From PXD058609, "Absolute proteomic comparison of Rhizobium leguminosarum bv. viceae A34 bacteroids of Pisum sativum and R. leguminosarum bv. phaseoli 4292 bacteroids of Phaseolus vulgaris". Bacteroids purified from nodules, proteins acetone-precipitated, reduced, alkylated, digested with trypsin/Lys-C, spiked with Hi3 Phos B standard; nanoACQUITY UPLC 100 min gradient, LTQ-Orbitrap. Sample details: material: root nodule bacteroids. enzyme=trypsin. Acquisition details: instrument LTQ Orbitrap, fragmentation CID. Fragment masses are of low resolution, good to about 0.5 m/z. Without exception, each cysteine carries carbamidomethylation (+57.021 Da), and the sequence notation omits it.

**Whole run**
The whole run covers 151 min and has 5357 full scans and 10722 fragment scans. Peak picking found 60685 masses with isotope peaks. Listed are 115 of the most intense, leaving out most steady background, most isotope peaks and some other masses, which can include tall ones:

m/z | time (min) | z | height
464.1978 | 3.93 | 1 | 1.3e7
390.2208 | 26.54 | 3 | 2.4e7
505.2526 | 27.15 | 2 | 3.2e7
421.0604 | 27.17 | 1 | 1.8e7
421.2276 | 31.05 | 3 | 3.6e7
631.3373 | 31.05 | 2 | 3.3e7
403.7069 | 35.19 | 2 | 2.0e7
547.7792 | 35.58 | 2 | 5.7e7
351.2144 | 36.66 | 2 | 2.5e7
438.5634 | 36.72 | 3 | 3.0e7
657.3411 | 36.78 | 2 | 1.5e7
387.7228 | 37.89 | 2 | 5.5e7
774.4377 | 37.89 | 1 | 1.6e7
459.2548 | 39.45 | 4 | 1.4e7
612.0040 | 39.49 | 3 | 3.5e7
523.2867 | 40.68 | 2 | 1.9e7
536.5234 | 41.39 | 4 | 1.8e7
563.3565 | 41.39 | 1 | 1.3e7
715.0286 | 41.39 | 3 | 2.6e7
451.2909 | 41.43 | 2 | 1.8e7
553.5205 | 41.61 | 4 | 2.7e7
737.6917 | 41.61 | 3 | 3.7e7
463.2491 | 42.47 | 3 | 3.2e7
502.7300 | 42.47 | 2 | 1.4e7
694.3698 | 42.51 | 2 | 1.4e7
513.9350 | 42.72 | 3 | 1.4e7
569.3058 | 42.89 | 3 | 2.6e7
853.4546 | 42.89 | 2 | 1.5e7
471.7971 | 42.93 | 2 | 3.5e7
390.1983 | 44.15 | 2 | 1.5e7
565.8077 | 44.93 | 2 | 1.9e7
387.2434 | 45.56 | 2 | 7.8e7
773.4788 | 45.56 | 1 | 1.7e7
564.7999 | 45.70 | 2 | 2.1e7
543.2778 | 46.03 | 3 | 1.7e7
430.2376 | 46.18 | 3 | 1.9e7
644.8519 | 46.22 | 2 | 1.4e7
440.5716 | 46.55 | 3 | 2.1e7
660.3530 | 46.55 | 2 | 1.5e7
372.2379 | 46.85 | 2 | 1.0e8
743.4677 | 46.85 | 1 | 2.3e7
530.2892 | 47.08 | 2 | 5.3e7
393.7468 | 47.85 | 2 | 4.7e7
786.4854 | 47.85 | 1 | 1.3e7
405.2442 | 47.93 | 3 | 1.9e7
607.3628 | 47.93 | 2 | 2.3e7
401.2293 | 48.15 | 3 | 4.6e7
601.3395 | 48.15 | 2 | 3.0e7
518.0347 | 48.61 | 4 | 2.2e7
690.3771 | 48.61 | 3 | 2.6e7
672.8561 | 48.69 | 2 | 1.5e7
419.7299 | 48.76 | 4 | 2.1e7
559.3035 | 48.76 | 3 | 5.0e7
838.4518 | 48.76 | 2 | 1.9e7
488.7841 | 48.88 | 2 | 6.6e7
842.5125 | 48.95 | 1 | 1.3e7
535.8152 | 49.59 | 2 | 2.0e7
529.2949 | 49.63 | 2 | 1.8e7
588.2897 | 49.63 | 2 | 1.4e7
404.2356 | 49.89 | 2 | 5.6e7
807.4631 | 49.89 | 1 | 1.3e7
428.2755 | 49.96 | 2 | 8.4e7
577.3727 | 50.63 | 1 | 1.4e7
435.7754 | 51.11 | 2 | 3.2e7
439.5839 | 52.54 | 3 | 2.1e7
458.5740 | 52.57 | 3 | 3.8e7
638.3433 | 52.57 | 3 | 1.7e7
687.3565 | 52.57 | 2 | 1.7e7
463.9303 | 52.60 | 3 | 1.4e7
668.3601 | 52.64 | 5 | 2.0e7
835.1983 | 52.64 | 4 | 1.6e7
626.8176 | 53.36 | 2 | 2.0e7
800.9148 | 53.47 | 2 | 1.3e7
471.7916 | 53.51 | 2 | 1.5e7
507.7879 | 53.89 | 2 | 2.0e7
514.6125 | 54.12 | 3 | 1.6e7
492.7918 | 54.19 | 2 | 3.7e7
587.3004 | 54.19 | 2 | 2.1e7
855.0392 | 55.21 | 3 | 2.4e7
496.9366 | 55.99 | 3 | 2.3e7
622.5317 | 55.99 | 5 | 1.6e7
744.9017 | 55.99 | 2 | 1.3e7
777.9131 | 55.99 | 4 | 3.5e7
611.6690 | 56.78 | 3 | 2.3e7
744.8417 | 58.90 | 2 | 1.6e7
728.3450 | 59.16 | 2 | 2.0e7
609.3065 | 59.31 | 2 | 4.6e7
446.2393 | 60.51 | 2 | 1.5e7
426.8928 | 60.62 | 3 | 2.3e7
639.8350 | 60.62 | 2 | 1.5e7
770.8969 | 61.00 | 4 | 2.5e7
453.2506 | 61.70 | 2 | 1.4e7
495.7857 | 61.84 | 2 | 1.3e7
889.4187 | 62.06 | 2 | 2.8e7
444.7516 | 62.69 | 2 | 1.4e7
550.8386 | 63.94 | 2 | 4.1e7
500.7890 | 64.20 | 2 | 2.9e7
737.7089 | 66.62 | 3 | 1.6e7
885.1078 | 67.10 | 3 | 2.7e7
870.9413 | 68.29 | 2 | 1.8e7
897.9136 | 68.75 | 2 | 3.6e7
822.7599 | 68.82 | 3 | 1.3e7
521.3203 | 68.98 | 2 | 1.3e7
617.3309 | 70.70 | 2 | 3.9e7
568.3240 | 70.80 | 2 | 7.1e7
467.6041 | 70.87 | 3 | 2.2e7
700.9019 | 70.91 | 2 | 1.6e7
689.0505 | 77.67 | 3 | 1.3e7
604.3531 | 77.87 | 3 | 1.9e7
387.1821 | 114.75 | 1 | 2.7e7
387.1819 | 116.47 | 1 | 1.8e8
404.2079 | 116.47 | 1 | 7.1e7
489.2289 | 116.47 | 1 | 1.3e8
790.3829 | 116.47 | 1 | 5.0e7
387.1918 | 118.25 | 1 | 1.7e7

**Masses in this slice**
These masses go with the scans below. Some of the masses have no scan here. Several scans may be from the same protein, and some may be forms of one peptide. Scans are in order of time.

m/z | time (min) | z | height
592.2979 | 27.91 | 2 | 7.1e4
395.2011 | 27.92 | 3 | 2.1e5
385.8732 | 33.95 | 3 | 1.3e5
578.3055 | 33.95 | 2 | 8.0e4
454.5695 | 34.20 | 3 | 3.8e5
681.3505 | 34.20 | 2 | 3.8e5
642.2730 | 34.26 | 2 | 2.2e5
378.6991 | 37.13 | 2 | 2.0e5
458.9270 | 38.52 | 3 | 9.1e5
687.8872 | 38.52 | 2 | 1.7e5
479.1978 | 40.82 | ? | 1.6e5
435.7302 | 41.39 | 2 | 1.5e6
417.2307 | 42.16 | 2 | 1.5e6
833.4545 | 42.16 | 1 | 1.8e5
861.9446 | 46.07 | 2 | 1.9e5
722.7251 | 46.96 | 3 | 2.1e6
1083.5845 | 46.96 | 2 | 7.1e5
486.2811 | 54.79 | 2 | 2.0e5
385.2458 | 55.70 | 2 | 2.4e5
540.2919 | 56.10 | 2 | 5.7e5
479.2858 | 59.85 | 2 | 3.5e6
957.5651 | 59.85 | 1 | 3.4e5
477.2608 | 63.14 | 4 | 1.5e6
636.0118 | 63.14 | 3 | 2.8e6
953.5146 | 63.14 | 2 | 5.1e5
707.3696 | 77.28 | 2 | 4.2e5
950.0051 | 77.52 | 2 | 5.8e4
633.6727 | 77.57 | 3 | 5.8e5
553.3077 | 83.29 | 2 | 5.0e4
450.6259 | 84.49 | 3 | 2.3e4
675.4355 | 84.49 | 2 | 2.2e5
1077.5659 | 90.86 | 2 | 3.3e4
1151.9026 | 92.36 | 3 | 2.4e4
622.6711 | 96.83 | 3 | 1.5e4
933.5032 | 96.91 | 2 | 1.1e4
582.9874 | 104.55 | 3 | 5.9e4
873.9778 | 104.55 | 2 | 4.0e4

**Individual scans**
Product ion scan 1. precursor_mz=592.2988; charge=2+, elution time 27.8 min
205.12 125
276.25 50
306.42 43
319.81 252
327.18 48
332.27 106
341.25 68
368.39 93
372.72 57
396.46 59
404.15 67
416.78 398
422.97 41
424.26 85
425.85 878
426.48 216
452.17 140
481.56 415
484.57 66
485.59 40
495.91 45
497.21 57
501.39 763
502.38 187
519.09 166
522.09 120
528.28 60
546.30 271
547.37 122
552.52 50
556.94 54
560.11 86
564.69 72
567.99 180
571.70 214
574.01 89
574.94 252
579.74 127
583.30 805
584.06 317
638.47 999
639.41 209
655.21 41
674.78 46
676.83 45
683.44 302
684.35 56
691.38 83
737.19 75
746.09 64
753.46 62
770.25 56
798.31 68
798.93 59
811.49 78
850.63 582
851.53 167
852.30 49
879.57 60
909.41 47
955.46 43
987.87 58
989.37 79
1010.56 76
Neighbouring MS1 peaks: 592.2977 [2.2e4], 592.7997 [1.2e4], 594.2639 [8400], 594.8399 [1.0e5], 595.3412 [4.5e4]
Best match: FGEPDHPKTR (very strong, 99%)
From: Phosphoribosylformylglycinamidine synthase subunit PurL (purL, A0A6P0B5P9)
Interpreted peaks: b2 at 205.12; y2 at 276.25; y5++ at 319.81; y6-H2O++ at 368.39; y7-H2O++ at 416.78; y7++ at 425.85; y4 at 501.39; y4 M+1 at 502.38; y9++ at 519.09; b5-H2O at 528.28; b5 at 546.30; b5 M+1 at 547.37; precursor-H2O++ at 583.30; y5 at 638.47; y5 M+1 at 639.41; b6 at 683.44; b6 M+1 at 684.35; y6 at 753.46; y7 at 850.63; y7 M+1 at 851.53

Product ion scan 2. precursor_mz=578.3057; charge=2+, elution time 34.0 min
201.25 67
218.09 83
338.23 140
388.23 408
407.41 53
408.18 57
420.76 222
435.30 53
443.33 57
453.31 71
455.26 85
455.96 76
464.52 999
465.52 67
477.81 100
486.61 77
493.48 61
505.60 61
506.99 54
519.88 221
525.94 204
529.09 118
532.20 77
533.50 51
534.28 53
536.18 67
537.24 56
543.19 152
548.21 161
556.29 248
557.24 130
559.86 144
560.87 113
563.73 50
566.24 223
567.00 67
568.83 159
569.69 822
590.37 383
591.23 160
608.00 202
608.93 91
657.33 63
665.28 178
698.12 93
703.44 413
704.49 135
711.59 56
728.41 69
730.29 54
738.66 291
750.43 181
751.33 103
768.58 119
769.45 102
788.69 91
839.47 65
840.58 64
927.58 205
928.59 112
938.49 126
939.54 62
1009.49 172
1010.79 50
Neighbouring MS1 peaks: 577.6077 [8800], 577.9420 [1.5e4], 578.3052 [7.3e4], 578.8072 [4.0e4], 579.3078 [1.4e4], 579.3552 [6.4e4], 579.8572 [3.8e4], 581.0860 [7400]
Best match: VESHISDAVAK (very strong, 99%)
From: NAD-dependent succinate-semialdehyde dehydrogenase (ELH90_34245, A0A7M3DKF6)
Interpreted peaks: y2 at 218.09; y4 at 388.23; b4-H2O at 435.30; b4 at 453.31; y9++ at 464.52; y10++ at 529.09; b5 at 566.24; precursor-H2O++ at 569.69; y6 at 590.37; y6 M+1 at 591.23; y7 at 703.44; y7 M+1 at 704.49; b7-H2O at 750.43; b7-H2O M+1 at 751.33; b8 at 839.47; y9 at 927.58; y9 M+1 at 928.59; b9 at 938.49; b9 M+1 at 939.54; b10 at 1009.49

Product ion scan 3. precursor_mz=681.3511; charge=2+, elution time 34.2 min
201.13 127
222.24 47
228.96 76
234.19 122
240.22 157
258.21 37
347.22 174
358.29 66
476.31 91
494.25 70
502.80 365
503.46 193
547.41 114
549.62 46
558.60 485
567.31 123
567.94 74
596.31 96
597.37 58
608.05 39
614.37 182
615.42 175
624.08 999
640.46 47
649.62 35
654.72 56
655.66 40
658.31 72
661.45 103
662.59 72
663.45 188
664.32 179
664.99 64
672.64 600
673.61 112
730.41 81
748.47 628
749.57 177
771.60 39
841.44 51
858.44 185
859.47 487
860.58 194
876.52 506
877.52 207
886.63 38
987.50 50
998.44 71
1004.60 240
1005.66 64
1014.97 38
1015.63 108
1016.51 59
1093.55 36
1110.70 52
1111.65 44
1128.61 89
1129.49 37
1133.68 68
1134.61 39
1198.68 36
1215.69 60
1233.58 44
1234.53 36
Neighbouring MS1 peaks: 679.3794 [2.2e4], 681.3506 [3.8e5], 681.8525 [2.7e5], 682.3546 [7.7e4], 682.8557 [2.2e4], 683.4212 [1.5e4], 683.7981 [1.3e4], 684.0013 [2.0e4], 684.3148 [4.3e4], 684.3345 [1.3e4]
Best match: DLEKQSNAELSK (very strong, 99%)
From: DUF2059 domain-containing protein (EHI47_13855, A0A444I1P5)
Interpreted peaks: a2 at 201.13; y2 at 234.19; y3 at 347.22; b3 at 358.29; y4 at 476.31; y9++ at 502.80; y5 at 547.41; y10-H2O++ at 558.60; y10++ at 567.31; b5-H2O at 596.31; b5 at 614.37; y11++ at 624.08; y6 at 661.45; precursor-H2O++ at 672.64; y7-H2O at 730.41; y7 at 748.47; y7 M+1 at 749.57; y8-H2O or a8 at 858.44; y8-NH3 at 859.47; y8-NH3 M+1 at 860.58; y8 at 876.52; y8 M+1 at 877.52; b8 at 886.63; b9-NH3 at 998.44; y9 at 1004.60; y9 M+1 at 1005.66; b9 at 1015.63; b9 M+1 at 1016.51; b10-H2O at 1110.70; b10 at 1128.61; b10 M+1 at 1129.49; y10 at 1133.68; y10 M+1 at 1134.61; b11-NH3 at 1198.68; b11 at 1215.69

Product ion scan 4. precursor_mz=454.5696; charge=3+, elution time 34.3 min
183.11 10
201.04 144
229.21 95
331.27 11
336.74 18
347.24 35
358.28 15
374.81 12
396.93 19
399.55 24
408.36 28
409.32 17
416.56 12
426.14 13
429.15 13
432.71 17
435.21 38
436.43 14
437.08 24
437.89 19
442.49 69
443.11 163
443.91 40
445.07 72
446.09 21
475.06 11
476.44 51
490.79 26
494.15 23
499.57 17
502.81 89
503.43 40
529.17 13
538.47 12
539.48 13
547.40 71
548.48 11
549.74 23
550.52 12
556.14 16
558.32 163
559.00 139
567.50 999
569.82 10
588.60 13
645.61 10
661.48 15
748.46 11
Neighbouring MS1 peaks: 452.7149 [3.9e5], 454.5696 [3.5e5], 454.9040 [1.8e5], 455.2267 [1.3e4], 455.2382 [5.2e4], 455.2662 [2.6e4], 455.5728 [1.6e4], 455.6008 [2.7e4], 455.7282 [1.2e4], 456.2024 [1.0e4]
Same neutral mass as scan 3, at another charge and at about the same time. The peaks in common include scan 3's y3, y4, y5, y9++ and y10++.
Best match: DLEKQSNAELSK (very strong, 99%)
From: DUF2059 domain-containing protein (EHI47_13855, A0A444I1P5)
Interpreted peaks: a2 at 201.04; b2 at 229.21; y3 at 347.24; b7++ at 408.36; y4 at 476.44; y9++ at 502.81; y5 at 547.40; y5 M+1 at 548.48; y10-H2O++ at 558.32; y10++ at 567.50

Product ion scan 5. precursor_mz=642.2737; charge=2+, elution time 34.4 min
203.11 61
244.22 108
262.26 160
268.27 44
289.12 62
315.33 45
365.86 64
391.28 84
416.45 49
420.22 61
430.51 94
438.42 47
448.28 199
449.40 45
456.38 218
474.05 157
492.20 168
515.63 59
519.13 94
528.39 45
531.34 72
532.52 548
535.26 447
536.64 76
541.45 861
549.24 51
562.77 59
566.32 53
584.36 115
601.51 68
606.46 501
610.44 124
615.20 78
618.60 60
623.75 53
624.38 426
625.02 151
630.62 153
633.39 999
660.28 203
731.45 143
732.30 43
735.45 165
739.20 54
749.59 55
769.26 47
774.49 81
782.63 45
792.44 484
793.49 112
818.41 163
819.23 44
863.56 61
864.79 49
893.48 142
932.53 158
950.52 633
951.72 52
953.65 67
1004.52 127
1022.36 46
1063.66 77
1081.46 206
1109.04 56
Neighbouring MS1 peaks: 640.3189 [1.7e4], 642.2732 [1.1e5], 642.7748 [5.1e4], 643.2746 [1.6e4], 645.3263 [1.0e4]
Best match: AMMGTGEASGESR (very strong, 99%)
From: Cell division protein FtsZ (ftsZ, A0A154IEQ3)
Interpreted peaks: b2 at 203.11; y2-H2O at 244.22; y2 at 262.26; y3 or b4 at 391.28; y4 at 448.28; y4 M+1 at 449.40; b5 at 492.20; b6-H2O at 531.34; y11-H2O++ at 532.52; y5 at 535.26; y11++ at 541.45; b6 at 549.24; y6 at 606.46; precursor-H2O++ at 633.39; b7-H2O at 660.28; b8-H2O at 731.45; b8-H2O M+1 at 732.30; y7 at 735.45; y8-H2O at 774.49; y8 at 792.44; y8 M+1 at 793.49; b9-H2O at 818.41; b9-H2O M+1 at 819.23; y9 or b10 at 893.48; y10-H2O at 932.53; y10 at 950.52; b11-H2O at 1004.52; b11 at 1022.36; y11-H2O at 1063.66; y11 at 1081.46

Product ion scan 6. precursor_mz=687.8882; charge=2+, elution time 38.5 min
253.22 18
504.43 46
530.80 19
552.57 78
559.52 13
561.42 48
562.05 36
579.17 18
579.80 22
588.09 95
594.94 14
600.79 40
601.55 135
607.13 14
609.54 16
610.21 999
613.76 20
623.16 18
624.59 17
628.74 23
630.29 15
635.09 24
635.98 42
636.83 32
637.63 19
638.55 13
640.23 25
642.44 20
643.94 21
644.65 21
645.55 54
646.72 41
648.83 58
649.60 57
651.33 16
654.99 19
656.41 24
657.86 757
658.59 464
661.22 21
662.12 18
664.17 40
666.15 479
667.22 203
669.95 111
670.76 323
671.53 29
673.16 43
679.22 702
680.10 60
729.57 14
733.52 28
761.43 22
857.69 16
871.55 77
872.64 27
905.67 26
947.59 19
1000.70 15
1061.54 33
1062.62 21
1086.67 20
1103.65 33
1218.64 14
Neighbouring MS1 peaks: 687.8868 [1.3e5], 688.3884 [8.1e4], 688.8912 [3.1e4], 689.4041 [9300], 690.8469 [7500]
Best match: RLTVTGSTMRPR (strong, 95%)
From: NAD(P)H-quinone oxidoreductase (BMW22_14305, A0A1L3ZAE5)
Interpreted peaks: y11++ at 610.21; precursor-H2O++ at 679.22; b10-NH3 at 1086.67; b10 at 1103.65

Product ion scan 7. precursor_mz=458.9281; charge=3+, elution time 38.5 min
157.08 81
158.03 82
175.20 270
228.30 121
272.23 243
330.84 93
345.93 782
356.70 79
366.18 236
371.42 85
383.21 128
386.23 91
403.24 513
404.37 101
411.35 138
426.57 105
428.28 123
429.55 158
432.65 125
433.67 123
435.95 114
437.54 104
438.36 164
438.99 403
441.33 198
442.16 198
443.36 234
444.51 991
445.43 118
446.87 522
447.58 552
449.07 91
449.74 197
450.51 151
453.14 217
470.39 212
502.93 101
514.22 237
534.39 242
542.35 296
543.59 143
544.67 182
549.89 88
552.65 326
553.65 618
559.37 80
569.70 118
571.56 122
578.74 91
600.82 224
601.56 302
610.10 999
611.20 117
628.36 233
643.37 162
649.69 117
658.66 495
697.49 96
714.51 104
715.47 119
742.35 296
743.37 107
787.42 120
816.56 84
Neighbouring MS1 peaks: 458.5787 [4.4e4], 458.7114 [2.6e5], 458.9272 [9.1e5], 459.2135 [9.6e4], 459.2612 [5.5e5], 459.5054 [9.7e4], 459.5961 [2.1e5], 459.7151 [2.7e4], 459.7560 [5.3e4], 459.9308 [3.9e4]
Best match: RLTVTGSTMRPR (very strong, 99%)
From: NAD(P)H-quinone oxidoreductase (BMW22_14305, A0A1L3ZAE5)
Interpreted peaks: y1 at 175.20; y2 at 272.23; b3 at 371.42; y3 at 428.28; b4 at 470.39; y9++ at 502.93; y4-NH3 at 542.35; b10++ at 552.65; y10++ at 553.65; y4 at 559.37; b11++ or y11-H2O++ at 600.82; y11++ at 610.10; b6 at 628.36; b7 at 715.47; b8 at 816.56

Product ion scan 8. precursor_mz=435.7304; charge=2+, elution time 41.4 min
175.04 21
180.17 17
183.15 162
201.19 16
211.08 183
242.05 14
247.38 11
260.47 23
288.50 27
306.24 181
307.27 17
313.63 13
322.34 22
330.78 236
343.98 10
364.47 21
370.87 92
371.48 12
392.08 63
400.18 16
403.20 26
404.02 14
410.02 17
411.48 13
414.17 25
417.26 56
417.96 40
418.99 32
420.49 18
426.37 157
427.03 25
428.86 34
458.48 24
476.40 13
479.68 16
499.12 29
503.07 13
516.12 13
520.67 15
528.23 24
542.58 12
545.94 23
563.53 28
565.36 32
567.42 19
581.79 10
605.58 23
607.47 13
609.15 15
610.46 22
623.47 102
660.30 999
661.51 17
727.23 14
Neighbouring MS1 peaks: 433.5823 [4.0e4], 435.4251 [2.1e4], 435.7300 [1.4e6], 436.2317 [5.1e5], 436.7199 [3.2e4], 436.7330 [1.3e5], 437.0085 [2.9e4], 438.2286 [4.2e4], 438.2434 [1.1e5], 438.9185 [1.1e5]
Best match: PLPQEMR (very weak, 35%)
From: NAD(P)H-quinone oxidoreductase (BMW22_14305, A0A1L3ZAE5), if the peptide is right
Interpreted peaks: y1 at 175.04; a2 at 183.15; b2 at 211.08; y2 at 306.24; y5++ at 330.78; y3-H2O at 417.26; b5 at 565.36; y5 at 660.30

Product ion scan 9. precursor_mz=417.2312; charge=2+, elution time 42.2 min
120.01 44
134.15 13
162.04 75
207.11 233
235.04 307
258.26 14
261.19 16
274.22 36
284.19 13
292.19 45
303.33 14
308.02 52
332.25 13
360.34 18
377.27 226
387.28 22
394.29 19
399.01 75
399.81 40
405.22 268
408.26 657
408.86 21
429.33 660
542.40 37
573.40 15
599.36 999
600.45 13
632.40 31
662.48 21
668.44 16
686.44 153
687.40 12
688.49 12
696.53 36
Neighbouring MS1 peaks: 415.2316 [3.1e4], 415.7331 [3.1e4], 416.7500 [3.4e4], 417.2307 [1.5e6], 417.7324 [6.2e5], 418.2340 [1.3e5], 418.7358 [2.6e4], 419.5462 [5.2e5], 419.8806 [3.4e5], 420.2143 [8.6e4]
Best match: FSGLPANK (very strong, 99%)
From: Malate dehydrogenase (mdh, B5ZSS0)
Interpreted peaks: a2 at 207.11; b2 at 235.04; y2 at 261.19; b3-H2O at 274.22; b3 at 292.19; y3 at 332.25; a4 at 377.27; b4-H2O at 387.28; b4 at 405.22; precursor-H2O++ at 408.26; y4 at 429.33; y5 at 542.40; y6 at 599.36; y6 M+1 at 600.45; y7 at 686.44

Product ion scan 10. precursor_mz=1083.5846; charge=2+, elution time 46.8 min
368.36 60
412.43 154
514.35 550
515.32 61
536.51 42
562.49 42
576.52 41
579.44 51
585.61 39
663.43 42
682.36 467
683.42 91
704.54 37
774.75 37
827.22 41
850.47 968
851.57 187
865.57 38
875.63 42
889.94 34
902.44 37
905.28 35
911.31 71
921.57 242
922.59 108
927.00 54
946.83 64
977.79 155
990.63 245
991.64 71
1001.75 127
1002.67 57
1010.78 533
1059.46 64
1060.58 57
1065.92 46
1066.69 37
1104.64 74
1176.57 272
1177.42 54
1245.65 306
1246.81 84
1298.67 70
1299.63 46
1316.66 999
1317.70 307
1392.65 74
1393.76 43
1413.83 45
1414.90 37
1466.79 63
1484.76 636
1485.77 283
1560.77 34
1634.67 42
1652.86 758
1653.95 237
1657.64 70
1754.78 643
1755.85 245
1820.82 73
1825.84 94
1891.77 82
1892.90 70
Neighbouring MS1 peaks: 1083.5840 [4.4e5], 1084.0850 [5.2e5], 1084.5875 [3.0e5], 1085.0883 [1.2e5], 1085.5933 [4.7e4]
Best match: VIKAPPPATDSPAAPAPAPAAQQ (very strong, 99%)
From: DUF2059 domain-containing protein (EHI47_13855, A0A444I1P5)
Interpreted peaks: b4 at 412.43; y5 at 514.35; y5 M+1 at 515.32; y7 at 682.36; y7 M+1 at 683.42; y9 at 850.47; y9 M+1 at 851.57; b9 at 875.63; y10 at 921.57; y10 M+1 at 922.59; y21++ at 977.79; b10 at 990.63; b10 M+1 at 991.64; b22-H2O++ at 1001.75; b22++ at 1010.78; b11-H2O at 1059.46; y13 at 1176.57; y13 M+1 at 1177.42; b13 at 1245.65; b13 M+1 at 1246.81; b14-H2O at 1298.67; b14 at 1316.66; b14 M+1 at 1317.70; y15 at 1392.65; y15 M+1 at 1393.76; b15 at 1413.83; b15 M+1 at 1414.90; b16-H2O at 1466.79; b16 at 1484.76; b16 M+1 at 1485.77; y17 at 1560.77; b18 at 1652.86; b18 M+1 at 1653.95; y18 at 1657.64; y19 at 1754.78; y19 M+1 at 1755.85; b20 at 1820.82; y20 at 1825.84; b21 at 1891.77; b21 M+1 at 1892.90

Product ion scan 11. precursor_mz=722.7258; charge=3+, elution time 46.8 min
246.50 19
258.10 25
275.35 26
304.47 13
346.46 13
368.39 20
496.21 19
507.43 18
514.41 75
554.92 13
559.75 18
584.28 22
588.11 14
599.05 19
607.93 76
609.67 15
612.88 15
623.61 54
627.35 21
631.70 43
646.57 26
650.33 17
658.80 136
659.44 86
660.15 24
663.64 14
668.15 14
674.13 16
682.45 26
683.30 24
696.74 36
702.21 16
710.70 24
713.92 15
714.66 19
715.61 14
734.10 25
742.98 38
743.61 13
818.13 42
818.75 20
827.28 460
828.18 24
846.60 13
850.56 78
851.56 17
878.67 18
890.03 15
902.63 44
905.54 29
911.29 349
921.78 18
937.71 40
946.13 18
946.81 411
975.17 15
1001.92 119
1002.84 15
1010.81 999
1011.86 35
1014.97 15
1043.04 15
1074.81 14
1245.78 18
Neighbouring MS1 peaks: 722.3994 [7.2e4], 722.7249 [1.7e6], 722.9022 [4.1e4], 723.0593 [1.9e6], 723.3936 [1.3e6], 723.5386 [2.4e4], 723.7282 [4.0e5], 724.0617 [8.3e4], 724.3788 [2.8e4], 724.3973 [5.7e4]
The same neutral mass as scan 10, in a different charge state and at about the same time. Recurring here: that scan's b22++, y5, y7 and y9.
Best match: VIKAPPPATDSPAAPAPAPAAQQ (strong, 90%)
From: DUF2059 domain-containing protein (EHI47_13855, A0A444I1P5)
Interpreted peaks: y2 at 275.35; y5 at 514.41; b13++ at 623.61; b14++ at 658.80; y7 at 682.45; b16-H2O++ at 734.10; b16++ at 742.98; b18-H2O++ at 818.13; b18++ at 827.28; y9 at 850.56; y9 M+1 at 851.56; b20++ at 911.29; b21-H2O++ at 937.71; b21++ at 946.81; b22-H2O++ at 1001.92; b22++ at 1010.81

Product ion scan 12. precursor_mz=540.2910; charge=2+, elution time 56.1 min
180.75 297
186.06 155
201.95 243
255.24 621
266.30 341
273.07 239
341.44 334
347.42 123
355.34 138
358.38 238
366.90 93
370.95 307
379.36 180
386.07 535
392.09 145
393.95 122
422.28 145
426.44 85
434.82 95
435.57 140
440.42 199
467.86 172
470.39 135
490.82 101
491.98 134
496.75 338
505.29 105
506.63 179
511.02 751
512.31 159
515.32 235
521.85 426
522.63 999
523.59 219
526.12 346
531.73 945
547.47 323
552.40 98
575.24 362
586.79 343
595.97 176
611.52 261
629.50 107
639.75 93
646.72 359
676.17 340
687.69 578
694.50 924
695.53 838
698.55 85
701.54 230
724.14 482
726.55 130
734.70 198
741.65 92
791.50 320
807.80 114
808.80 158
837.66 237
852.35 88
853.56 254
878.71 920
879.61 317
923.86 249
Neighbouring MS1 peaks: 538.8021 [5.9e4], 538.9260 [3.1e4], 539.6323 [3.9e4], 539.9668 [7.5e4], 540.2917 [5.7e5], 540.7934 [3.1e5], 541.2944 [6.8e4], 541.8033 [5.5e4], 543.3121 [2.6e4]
Best match: SNAIFLSEAK (very strong, 98%)
From: Phosphoribosylformylglycinamidine synthase subunit PurL (purL, A0A6P0B5P9)
Interpreted peaks: b3-H2O at 255.24; b3 at 273.07; y3 at 347.42; a4 at 358.38; b5-H2O at 515.32; precursor-H2O++ at 531.73; y5 at 547.47; b6-NH3 at 629.50; y6 at 694.50; y8 at 878.71; y8 M+1 at 879.61

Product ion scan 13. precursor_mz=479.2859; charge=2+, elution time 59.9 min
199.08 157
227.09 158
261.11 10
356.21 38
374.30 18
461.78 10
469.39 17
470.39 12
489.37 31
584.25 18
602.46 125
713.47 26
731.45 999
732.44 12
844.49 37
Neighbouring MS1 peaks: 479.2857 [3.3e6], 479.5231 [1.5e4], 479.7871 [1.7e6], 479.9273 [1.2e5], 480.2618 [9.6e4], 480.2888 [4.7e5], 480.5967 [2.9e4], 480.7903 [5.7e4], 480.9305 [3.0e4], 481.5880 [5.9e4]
Best match: IIEIDLNK (very strong, 99%)
From: Malate dehydrogenase (mdh, B5ZSS0)
Interpreted peaks: a2 at 199.08; b2 at 227.09; y2 at 261.11; b3 at 356.21; y3 at 374.30; b4 at 469.39; y4 at 489.37; y5 at 602.46; y6-H2O at 713.47; y6 at 731.45; y6 M+1 at 732.44; y7 at 844.49

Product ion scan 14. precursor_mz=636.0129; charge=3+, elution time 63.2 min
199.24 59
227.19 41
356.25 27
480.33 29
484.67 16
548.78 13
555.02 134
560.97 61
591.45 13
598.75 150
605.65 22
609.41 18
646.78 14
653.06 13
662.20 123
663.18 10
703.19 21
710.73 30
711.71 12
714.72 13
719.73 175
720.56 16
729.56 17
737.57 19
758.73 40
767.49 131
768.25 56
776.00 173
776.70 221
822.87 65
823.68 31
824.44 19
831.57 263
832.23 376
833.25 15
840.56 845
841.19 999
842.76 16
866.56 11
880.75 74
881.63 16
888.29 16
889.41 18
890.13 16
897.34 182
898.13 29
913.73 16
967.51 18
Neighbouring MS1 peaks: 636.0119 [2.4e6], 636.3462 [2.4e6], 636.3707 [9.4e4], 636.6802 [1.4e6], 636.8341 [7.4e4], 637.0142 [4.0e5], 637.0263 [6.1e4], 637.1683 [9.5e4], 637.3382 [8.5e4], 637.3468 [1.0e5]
Best match: IIEIDLNKTEKEAFDK (very strong, 99%)
From: Malate dehydrogenase (mdh, B5ZSS0)
Interpreted peaks: a2 at 199.24; b2 at 227.19; b3 at 356.25; y4 at 480.33; y14-H2O+++ or y14-NH3+++ at 555.02; y14+++ at 560.97; y15+++ at 598.75; y10++ at 605.65; y11++ at 662.20; y12++ at 719.73; y13++ at 776.00; b14++ at 822.87; y14-H2O++ at 831.57; y14++ at 840.56; b15++ at 880.75; y15++ at 897.34

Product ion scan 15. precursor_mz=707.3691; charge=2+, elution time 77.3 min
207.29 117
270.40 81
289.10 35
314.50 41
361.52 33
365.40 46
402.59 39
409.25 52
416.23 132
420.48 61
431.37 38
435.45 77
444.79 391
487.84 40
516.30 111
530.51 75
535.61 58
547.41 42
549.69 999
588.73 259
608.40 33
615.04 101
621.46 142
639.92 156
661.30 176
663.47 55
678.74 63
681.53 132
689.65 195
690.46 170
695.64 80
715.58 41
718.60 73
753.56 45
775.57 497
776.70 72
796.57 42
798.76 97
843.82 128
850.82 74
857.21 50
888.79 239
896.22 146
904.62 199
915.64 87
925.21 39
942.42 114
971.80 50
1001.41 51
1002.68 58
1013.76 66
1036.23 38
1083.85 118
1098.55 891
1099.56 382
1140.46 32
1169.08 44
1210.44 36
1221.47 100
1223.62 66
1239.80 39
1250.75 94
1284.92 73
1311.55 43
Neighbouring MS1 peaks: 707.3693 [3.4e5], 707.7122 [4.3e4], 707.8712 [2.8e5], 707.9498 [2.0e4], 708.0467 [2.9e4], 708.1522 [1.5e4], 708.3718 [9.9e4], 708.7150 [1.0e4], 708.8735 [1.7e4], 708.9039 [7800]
Best match: VSEPIINNWWR (very strong, 99%)
From: Alpha/beta fold hydrolase (GUK36_07165, A0A6P0DBT7)
Interpreted peaks: y6++ at 444.79; y3 at 547.41; y8++ at 549.69; b6-H2O at 621.46; y4 at 661.30; b7 at 753.56; y5 at 775.57; y5 M+1 at 776.70; y6 at 888.79; y8 at 1098.55; y8 M+1 at 1099.56; b10 at 1239.80

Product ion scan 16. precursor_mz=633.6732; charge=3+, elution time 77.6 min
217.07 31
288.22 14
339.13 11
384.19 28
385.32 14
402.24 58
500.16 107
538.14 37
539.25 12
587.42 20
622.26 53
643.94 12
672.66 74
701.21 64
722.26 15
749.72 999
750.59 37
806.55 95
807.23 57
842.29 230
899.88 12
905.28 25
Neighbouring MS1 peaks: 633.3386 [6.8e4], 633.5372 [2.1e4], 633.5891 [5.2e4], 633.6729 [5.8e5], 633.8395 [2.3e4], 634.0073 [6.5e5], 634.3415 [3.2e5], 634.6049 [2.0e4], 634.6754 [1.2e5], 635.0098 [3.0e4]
Best match: TDANPGGLPIEVFDGLRK (very strong, 99%)
From: Alpha/beta fold hydrolase (GUK36_07165, A0A6P0DBT7)
Interpreted peaks: b2 at 217.07; b3 at 288.22; b4-H2O at 384.19; b4 at 402.24; y14+++ at 500.16; y12++ at 672.66; y13++ at 701.21; y14++ at 749.72; y15++ at 806.55; y16++ at 842.29

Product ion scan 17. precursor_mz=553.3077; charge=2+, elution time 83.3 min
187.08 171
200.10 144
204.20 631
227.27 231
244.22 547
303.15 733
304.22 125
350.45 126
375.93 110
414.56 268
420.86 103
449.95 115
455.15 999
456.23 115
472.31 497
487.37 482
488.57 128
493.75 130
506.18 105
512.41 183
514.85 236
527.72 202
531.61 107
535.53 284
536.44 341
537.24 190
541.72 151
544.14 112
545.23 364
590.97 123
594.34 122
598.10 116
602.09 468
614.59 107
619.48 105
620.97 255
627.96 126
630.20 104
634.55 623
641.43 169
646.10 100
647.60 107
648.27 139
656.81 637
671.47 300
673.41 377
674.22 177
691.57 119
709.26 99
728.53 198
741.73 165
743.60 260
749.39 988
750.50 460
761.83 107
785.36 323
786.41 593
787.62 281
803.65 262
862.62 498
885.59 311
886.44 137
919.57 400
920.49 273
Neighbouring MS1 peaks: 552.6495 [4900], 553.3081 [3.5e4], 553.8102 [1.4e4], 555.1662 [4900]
Best match: WGLDFAIVGK (very strong, 99%)
From: Phosphoribosylformylglycinamidine synthase subunit PurL (purL, A0A6P0B5P9)
Interpreted peaks: y2 at 204.20; b2 at 244.22; y3 at 303.15; b4 at 472.31; y5 at 487.37; y5 M+1 at 488.57; b5 at 619.48; y6 at 634.55; y7 at 749.39; y7 M+1 at 750.50; y8 at 862.62; y9 at 919.57; y9 M+1 at 920.49

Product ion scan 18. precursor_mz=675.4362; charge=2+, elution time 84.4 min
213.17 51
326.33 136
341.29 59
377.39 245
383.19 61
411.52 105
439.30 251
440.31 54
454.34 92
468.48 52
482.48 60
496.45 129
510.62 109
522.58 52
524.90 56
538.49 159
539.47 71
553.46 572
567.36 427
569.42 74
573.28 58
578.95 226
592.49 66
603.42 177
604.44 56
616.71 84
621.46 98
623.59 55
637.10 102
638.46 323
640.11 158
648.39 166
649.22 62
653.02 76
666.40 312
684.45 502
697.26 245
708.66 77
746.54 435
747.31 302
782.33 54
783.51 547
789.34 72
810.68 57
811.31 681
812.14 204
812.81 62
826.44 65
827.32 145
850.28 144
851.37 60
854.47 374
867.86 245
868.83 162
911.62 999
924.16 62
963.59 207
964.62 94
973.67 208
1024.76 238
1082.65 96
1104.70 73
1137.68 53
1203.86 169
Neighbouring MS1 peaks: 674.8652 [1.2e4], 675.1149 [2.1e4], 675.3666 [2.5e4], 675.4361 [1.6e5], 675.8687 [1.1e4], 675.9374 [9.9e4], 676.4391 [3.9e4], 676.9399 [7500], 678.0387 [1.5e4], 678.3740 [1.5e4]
Best match: LVIIGAVPPIMVK (strong, 95%)
From: Alpha/beta fold hydrolase (GUK36_07165, A0A6P0DBT7)
Interpreted peaks: b2 at 213.17; b3 at 326.33; y3 at 377.39; b4 at 439.30; b4 M+1 at 440.31; a5 at 468.48; b5 at 496.45; b6 at 567.36; b7-H2O at 648.39; b7-H2O M+1 at 649.22; y6 at 684.45; y7 at 783.51; y8 at 854.47; y9 at 911.62; b10 at 973.67; y10 at 1024.76; b11 at 1104.70; y11 at 1137.68; b12 at 1203.86

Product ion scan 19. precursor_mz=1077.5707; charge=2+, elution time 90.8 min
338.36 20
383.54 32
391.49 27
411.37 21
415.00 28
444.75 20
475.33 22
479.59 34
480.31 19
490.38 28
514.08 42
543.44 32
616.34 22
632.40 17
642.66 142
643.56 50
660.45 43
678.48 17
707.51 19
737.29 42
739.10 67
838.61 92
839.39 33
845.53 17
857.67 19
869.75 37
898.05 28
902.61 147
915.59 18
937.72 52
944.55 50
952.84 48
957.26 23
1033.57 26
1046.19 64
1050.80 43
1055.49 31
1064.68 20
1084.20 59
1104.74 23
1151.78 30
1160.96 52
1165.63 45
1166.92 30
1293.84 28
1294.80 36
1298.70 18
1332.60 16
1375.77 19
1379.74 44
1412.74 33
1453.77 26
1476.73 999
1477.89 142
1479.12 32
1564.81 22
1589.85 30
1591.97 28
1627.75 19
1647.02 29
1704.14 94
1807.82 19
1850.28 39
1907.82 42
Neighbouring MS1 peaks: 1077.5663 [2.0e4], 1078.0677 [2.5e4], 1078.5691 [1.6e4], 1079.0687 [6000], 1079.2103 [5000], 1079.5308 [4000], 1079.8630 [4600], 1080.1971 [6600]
Best match: YSTVGGIPLTDLVTM[+15.9949]GWVTK (very strong, 99%)
From: Malate dehydrogenase (mdh, B5ZSS0)
Interpreted peaks: b5-H2O at 490.38; b7-H2O at 660.45; b7 at 678.48; y6 at 737.29; y13++ at 739.10; y7 at 838.61; y8 at 937.72; y18++ at 952.84; y9-NH3 at 1033.57; y9 at 1050.80; b11 at 1104.74; y10 at 1165.63; b13-H2O at 1298.70; y12 at 1379.74; y13 at 1476.73; y13 M+1 at 1477.89; b15 at 1564.81; y14 at 1589.85; y15 at 1647.02; y16 at 1704.14

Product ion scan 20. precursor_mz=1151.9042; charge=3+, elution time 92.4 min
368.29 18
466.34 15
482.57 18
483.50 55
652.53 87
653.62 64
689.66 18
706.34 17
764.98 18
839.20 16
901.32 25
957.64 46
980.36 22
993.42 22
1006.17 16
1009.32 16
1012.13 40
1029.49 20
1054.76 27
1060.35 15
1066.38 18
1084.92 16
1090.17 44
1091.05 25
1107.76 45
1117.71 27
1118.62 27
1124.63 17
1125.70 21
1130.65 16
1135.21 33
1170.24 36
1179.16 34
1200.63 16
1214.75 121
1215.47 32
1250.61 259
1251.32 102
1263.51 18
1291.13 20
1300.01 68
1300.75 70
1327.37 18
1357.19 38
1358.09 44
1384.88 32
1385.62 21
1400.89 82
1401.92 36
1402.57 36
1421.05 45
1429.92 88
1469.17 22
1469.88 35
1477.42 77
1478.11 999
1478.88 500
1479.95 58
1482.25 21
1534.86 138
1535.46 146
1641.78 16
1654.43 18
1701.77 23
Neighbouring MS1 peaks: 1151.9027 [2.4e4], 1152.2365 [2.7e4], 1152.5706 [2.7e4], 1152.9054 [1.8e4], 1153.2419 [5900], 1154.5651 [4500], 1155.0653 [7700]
Best match: VSAQNPGSDVAAETAAALAASSIVFRDSDPAYSSK (strong, 90%)
From: Endoglucanase (PHAVU_001G239900g, V7D1E8, Phaseolus vulgaris)
Interpreted peaks: y6 at 652.53; y18++ at 957.64; y10 at 1125.70; y23-H2O++ at 1170.24; y23++ at 1179.16; y24++ at 1214.75; y25++ at 1250.61; y26++ at 1300.01; b27++ at 1300.75; y27++ at 1357.19; y28++ at 1400.89; b16 at 1469.88; y30++ at 1478.11; y31++ at 1534.86

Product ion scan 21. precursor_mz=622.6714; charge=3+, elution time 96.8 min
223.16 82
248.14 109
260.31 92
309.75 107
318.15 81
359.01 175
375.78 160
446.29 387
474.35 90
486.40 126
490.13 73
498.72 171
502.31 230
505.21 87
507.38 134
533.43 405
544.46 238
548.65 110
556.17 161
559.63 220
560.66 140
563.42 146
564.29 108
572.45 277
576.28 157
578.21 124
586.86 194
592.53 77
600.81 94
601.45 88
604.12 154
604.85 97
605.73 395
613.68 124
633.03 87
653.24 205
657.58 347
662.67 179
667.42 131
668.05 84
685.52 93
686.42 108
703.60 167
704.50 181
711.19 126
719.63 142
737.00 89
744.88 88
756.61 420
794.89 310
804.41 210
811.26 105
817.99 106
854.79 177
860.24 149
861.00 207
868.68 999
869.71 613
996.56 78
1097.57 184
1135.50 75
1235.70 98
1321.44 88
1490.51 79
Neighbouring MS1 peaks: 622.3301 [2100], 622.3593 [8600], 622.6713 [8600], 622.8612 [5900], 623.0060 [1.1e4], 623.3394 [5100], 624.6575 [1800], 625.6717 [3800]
Best match: VFAPEIVYEDAVSSVLK (very strong, 99%)
From: VOC family protein (ELH90_34655, A0A444HYC9)
Interpreted peaks: y2 at 260.31; y4 at 446.29; y9++ at 474.35; y5 at 533.43; b5 at 544.46; y10++ at 556.17; y11++ at 605.73; b6 at 657.58; b12++ at 667.42; y7-H2O at 685.52; y7 at 703.60; b13++ at 711.19; b7 at 756.61; b15-H2O++ at 794.89

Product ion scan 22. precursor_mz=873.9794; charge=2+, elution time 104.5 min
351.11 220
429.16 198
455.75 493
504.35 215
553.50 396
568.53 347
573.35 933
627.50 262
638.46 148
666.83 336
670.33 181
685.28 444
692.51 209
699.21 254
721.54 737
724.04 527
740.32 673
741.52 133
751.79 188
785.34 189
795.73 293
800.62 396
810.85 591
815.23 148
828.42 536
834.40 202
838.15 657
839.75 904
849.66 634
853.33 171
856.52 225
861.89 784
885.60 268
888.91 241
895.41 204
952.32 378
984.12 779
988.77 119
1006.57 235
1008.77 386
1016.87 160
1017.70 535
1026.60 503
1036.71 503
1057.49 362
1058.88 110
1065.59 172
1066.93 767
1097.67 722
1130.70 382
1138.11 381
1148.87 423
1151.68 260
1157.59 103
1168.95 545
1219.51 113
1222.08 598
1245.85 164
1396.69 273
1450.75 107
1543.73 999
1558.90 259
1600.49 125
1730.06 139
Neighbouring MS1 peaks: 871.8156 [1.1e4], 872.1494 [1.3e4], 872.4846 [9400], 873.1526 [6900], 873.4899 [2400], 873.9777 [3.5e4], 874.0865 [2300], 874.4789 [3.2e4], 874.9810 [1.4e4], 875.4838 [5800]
Best match: NTAAAVAAAATLAGELFGK (strong, 85%); or NTAAAVAAAATLAADLFGK (very weak, 5%)
Interpreted peaks under the best match: y3 at 351.11; b5 at 429.16; b8 at 670.33; y7 at 721.54; y8 at 834.40; a11 at 885.60; b11-H2O at 895.41; y10 at 1006.57; b12 at 1026.60; b13 at 1097.67; y12 at 1148.87; y13 at 1219.51; b16 at 1396.69; b17 at 1543.73

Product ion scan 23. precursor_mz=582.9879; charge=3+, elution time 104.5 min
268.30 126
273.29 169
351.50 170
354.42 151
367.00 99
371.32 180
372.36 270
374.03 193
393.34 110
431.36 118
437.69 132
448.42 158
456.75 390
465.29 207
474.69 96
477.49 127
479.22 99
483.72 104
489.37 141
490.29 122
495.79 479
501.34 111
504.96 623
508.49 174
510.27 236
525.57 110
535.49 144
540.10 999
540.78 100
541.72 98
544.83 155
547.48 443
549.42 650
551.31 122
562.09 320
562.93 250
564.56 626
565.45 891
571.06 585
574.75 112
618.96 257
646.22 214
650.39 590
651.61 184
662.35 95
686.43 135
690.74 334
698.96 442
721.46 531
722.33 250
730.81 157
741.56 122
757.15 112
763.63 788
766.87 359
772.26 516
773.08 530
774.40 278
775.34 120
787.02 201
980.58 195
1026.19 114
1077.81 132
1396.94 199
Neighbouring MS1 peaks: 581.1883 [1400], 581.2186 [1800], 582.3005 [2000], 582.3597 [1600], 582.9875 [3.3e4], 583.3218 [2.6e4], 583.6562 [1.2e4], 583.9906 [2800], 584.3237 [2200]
Best match: NTAAAVAAAATLAGELFGK (strong, 85%)
Interpreted peaks: b9++ at 371.32; b11-H2O++ at 448.42; b12-H2O++ at 504.96; b6-H2O at 510.27; b13++ at 549.42; y12++ at 574.75; y6 at 650.39; b16++ at 698.96; y7 at 721.46; y7 M+1 at 722.33; y16++ at 730.81; b9 at 741.56; b17-H2O++ at 763.63; y17++ at 766.87; b17++ at 772.26

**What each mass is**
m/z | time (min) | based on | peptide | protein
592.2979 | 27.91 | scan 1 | FGEPDHPKTR | purL
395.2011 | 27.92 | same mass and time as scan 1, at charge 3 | FGEPDHPKTR | purL
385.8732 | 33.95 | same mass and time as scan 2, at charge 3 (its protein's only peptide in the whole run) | VESHISDAVAK | NAD-dependent succinate-semialdehyde dehydrogenase (A0A7M3DKF6) (rests on one peptide)
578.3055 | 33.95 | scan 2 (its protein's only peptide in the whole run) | VESHISDAVAK | NAD-dependent succinate-semialdehyde dehydrogenase (A0A7M3DKF6) (rests on one peptide)
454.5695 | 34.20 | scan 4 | DLEKQSNAELSK | DUF2059 domain-containing protein (A0A444I1P5)
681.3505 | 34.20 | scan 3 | DLEKQSNAELSK | DUF2059 domain-containing protein (A0A444I1P5)
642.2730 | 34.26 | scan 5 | AMMGTGEASGESR | ftsZ
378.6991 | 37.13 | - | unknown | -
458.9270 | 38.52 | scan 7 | RLTVTGSTMRPR | NAD(P)H-quinone oxidoreductase (A0A1L3ZAE5)
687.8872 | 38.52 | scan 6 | RLTVTGSTMRPR | NAD(P)H-quinone oxidoreductase (A0A1L3ZAE5)
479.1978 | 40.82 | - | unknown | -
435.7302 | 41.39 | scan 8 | PLPQEMR (only a guess) | NAD(P)H-quinone oxidoreductase (A0A1L3ZAE5), if the peptide is right
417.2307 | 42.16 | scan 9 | FSGLPANK | mdh
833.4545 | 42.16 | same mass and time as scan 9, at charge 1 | FSGLPANK | mdh
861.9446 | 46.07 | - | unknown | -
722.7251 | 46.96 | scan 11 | VIKAPPPATDSPAAPAPAPAAQQ | DUF2059 domain-containing protein (A0A444I1P5)
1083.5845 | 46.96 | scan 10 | VIKAPPPATDSPAAPAPAPAAQQ | DUF2059 domain-containing protein (A0A444I1P5)
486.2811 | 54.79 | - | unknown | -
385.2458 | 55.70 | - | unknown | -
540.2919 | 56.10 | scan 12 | SNAIFLSEAK | purL
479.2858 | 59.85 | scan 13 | IIEIDLNK | mdh
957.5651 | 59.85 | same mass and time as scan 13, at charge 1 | IIEIDLNK | mdh
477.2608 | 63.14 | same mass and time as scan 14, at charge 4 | IIEIDLNKTEKEAFDK | mdh
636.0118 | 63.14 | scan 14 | IIEIDLNKTEKEAFDK | mdh
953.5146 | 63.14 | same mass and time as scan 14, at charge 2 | IIEIDLNKTEKEAFDK | mdh
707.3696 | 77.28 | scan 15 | VSEPIINNWWR | Alpha/beta fold hydrolase (A0A6P0DBT7)
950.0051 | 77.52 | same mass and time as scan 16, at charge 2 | TDANPGGLPIEVFDGLRK | Alpha/beta fold hydrolase (A0A6P0DBT7)
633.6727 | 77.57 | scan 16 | TDANPGGLPIEVFDGLRK | Alpha/beta fold hydrolase (A0A6P0DBT7)
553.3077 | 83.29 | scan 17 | WGLDFAIVGK | purL
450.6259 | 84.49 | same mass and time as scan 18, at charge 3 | LVIIGAVPPIMVK | Alpha/beta fold hydrolase (A0A6P0DBT7)
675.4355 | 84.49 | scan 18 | LVIIGAVPPIMVK | Alpha/beta fold hydrolase (A0A6P0DBT7)
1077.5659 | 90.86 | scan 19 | YSTVGGIPLTDLVTM[+15.9949]GWVTK | mdh
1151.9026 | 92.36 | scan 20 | VSAQNPGSDVAAETAAALAASSIVFRDSDPAYSSK | Endoglucanase (V7D1E8)
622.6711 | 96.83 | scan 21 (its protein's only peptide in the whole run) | VFAPEIVYEDAVSSVLK | VOC family protein (A0A444HYC9) (rests on one peptide)
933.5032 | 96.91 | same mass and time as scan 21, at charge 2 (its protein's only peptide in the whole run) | VFAPEIVYEDAVSSVLK | VOC family protein (A0A444HYC9) (rests on one peptide)
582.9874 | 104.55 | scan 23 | NTAAAVAAAATLAGELFGK | -
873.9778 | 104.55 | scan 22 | NTAAAVAAAATLAGELFGK | -

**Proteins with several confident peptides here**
- Scans 1, 12 and 17: 3 peptides of Phosphoribosylformylglycinamidine synthase subunit PurL (purL, A0A6P0B5P9). These scans cover residues 135-144, 192-201 and 337-346 of its 744 residues.
- Scans 3, 4, 10 and 11: 2 peptides of DUF2059 domain-containing protein (EHI47_13855, A0A444I1P5). These scans cover residues 153-187 of its 187 residues.
- Scans 9, 13, 14 and 19: 4 peptides of Malate dehydrogenase (mdh, B5ZSS0). These scans cover residues 133-140, 186-205 and 285-300 of its 320 residues.
- Scans 15, 16 and 18: 3 peptides of Alpha/beta fold hydrolase (GUK36_07165, A0A6P0DBT7). These scans cover residues 120-150 and 178-188 of its 278 residues.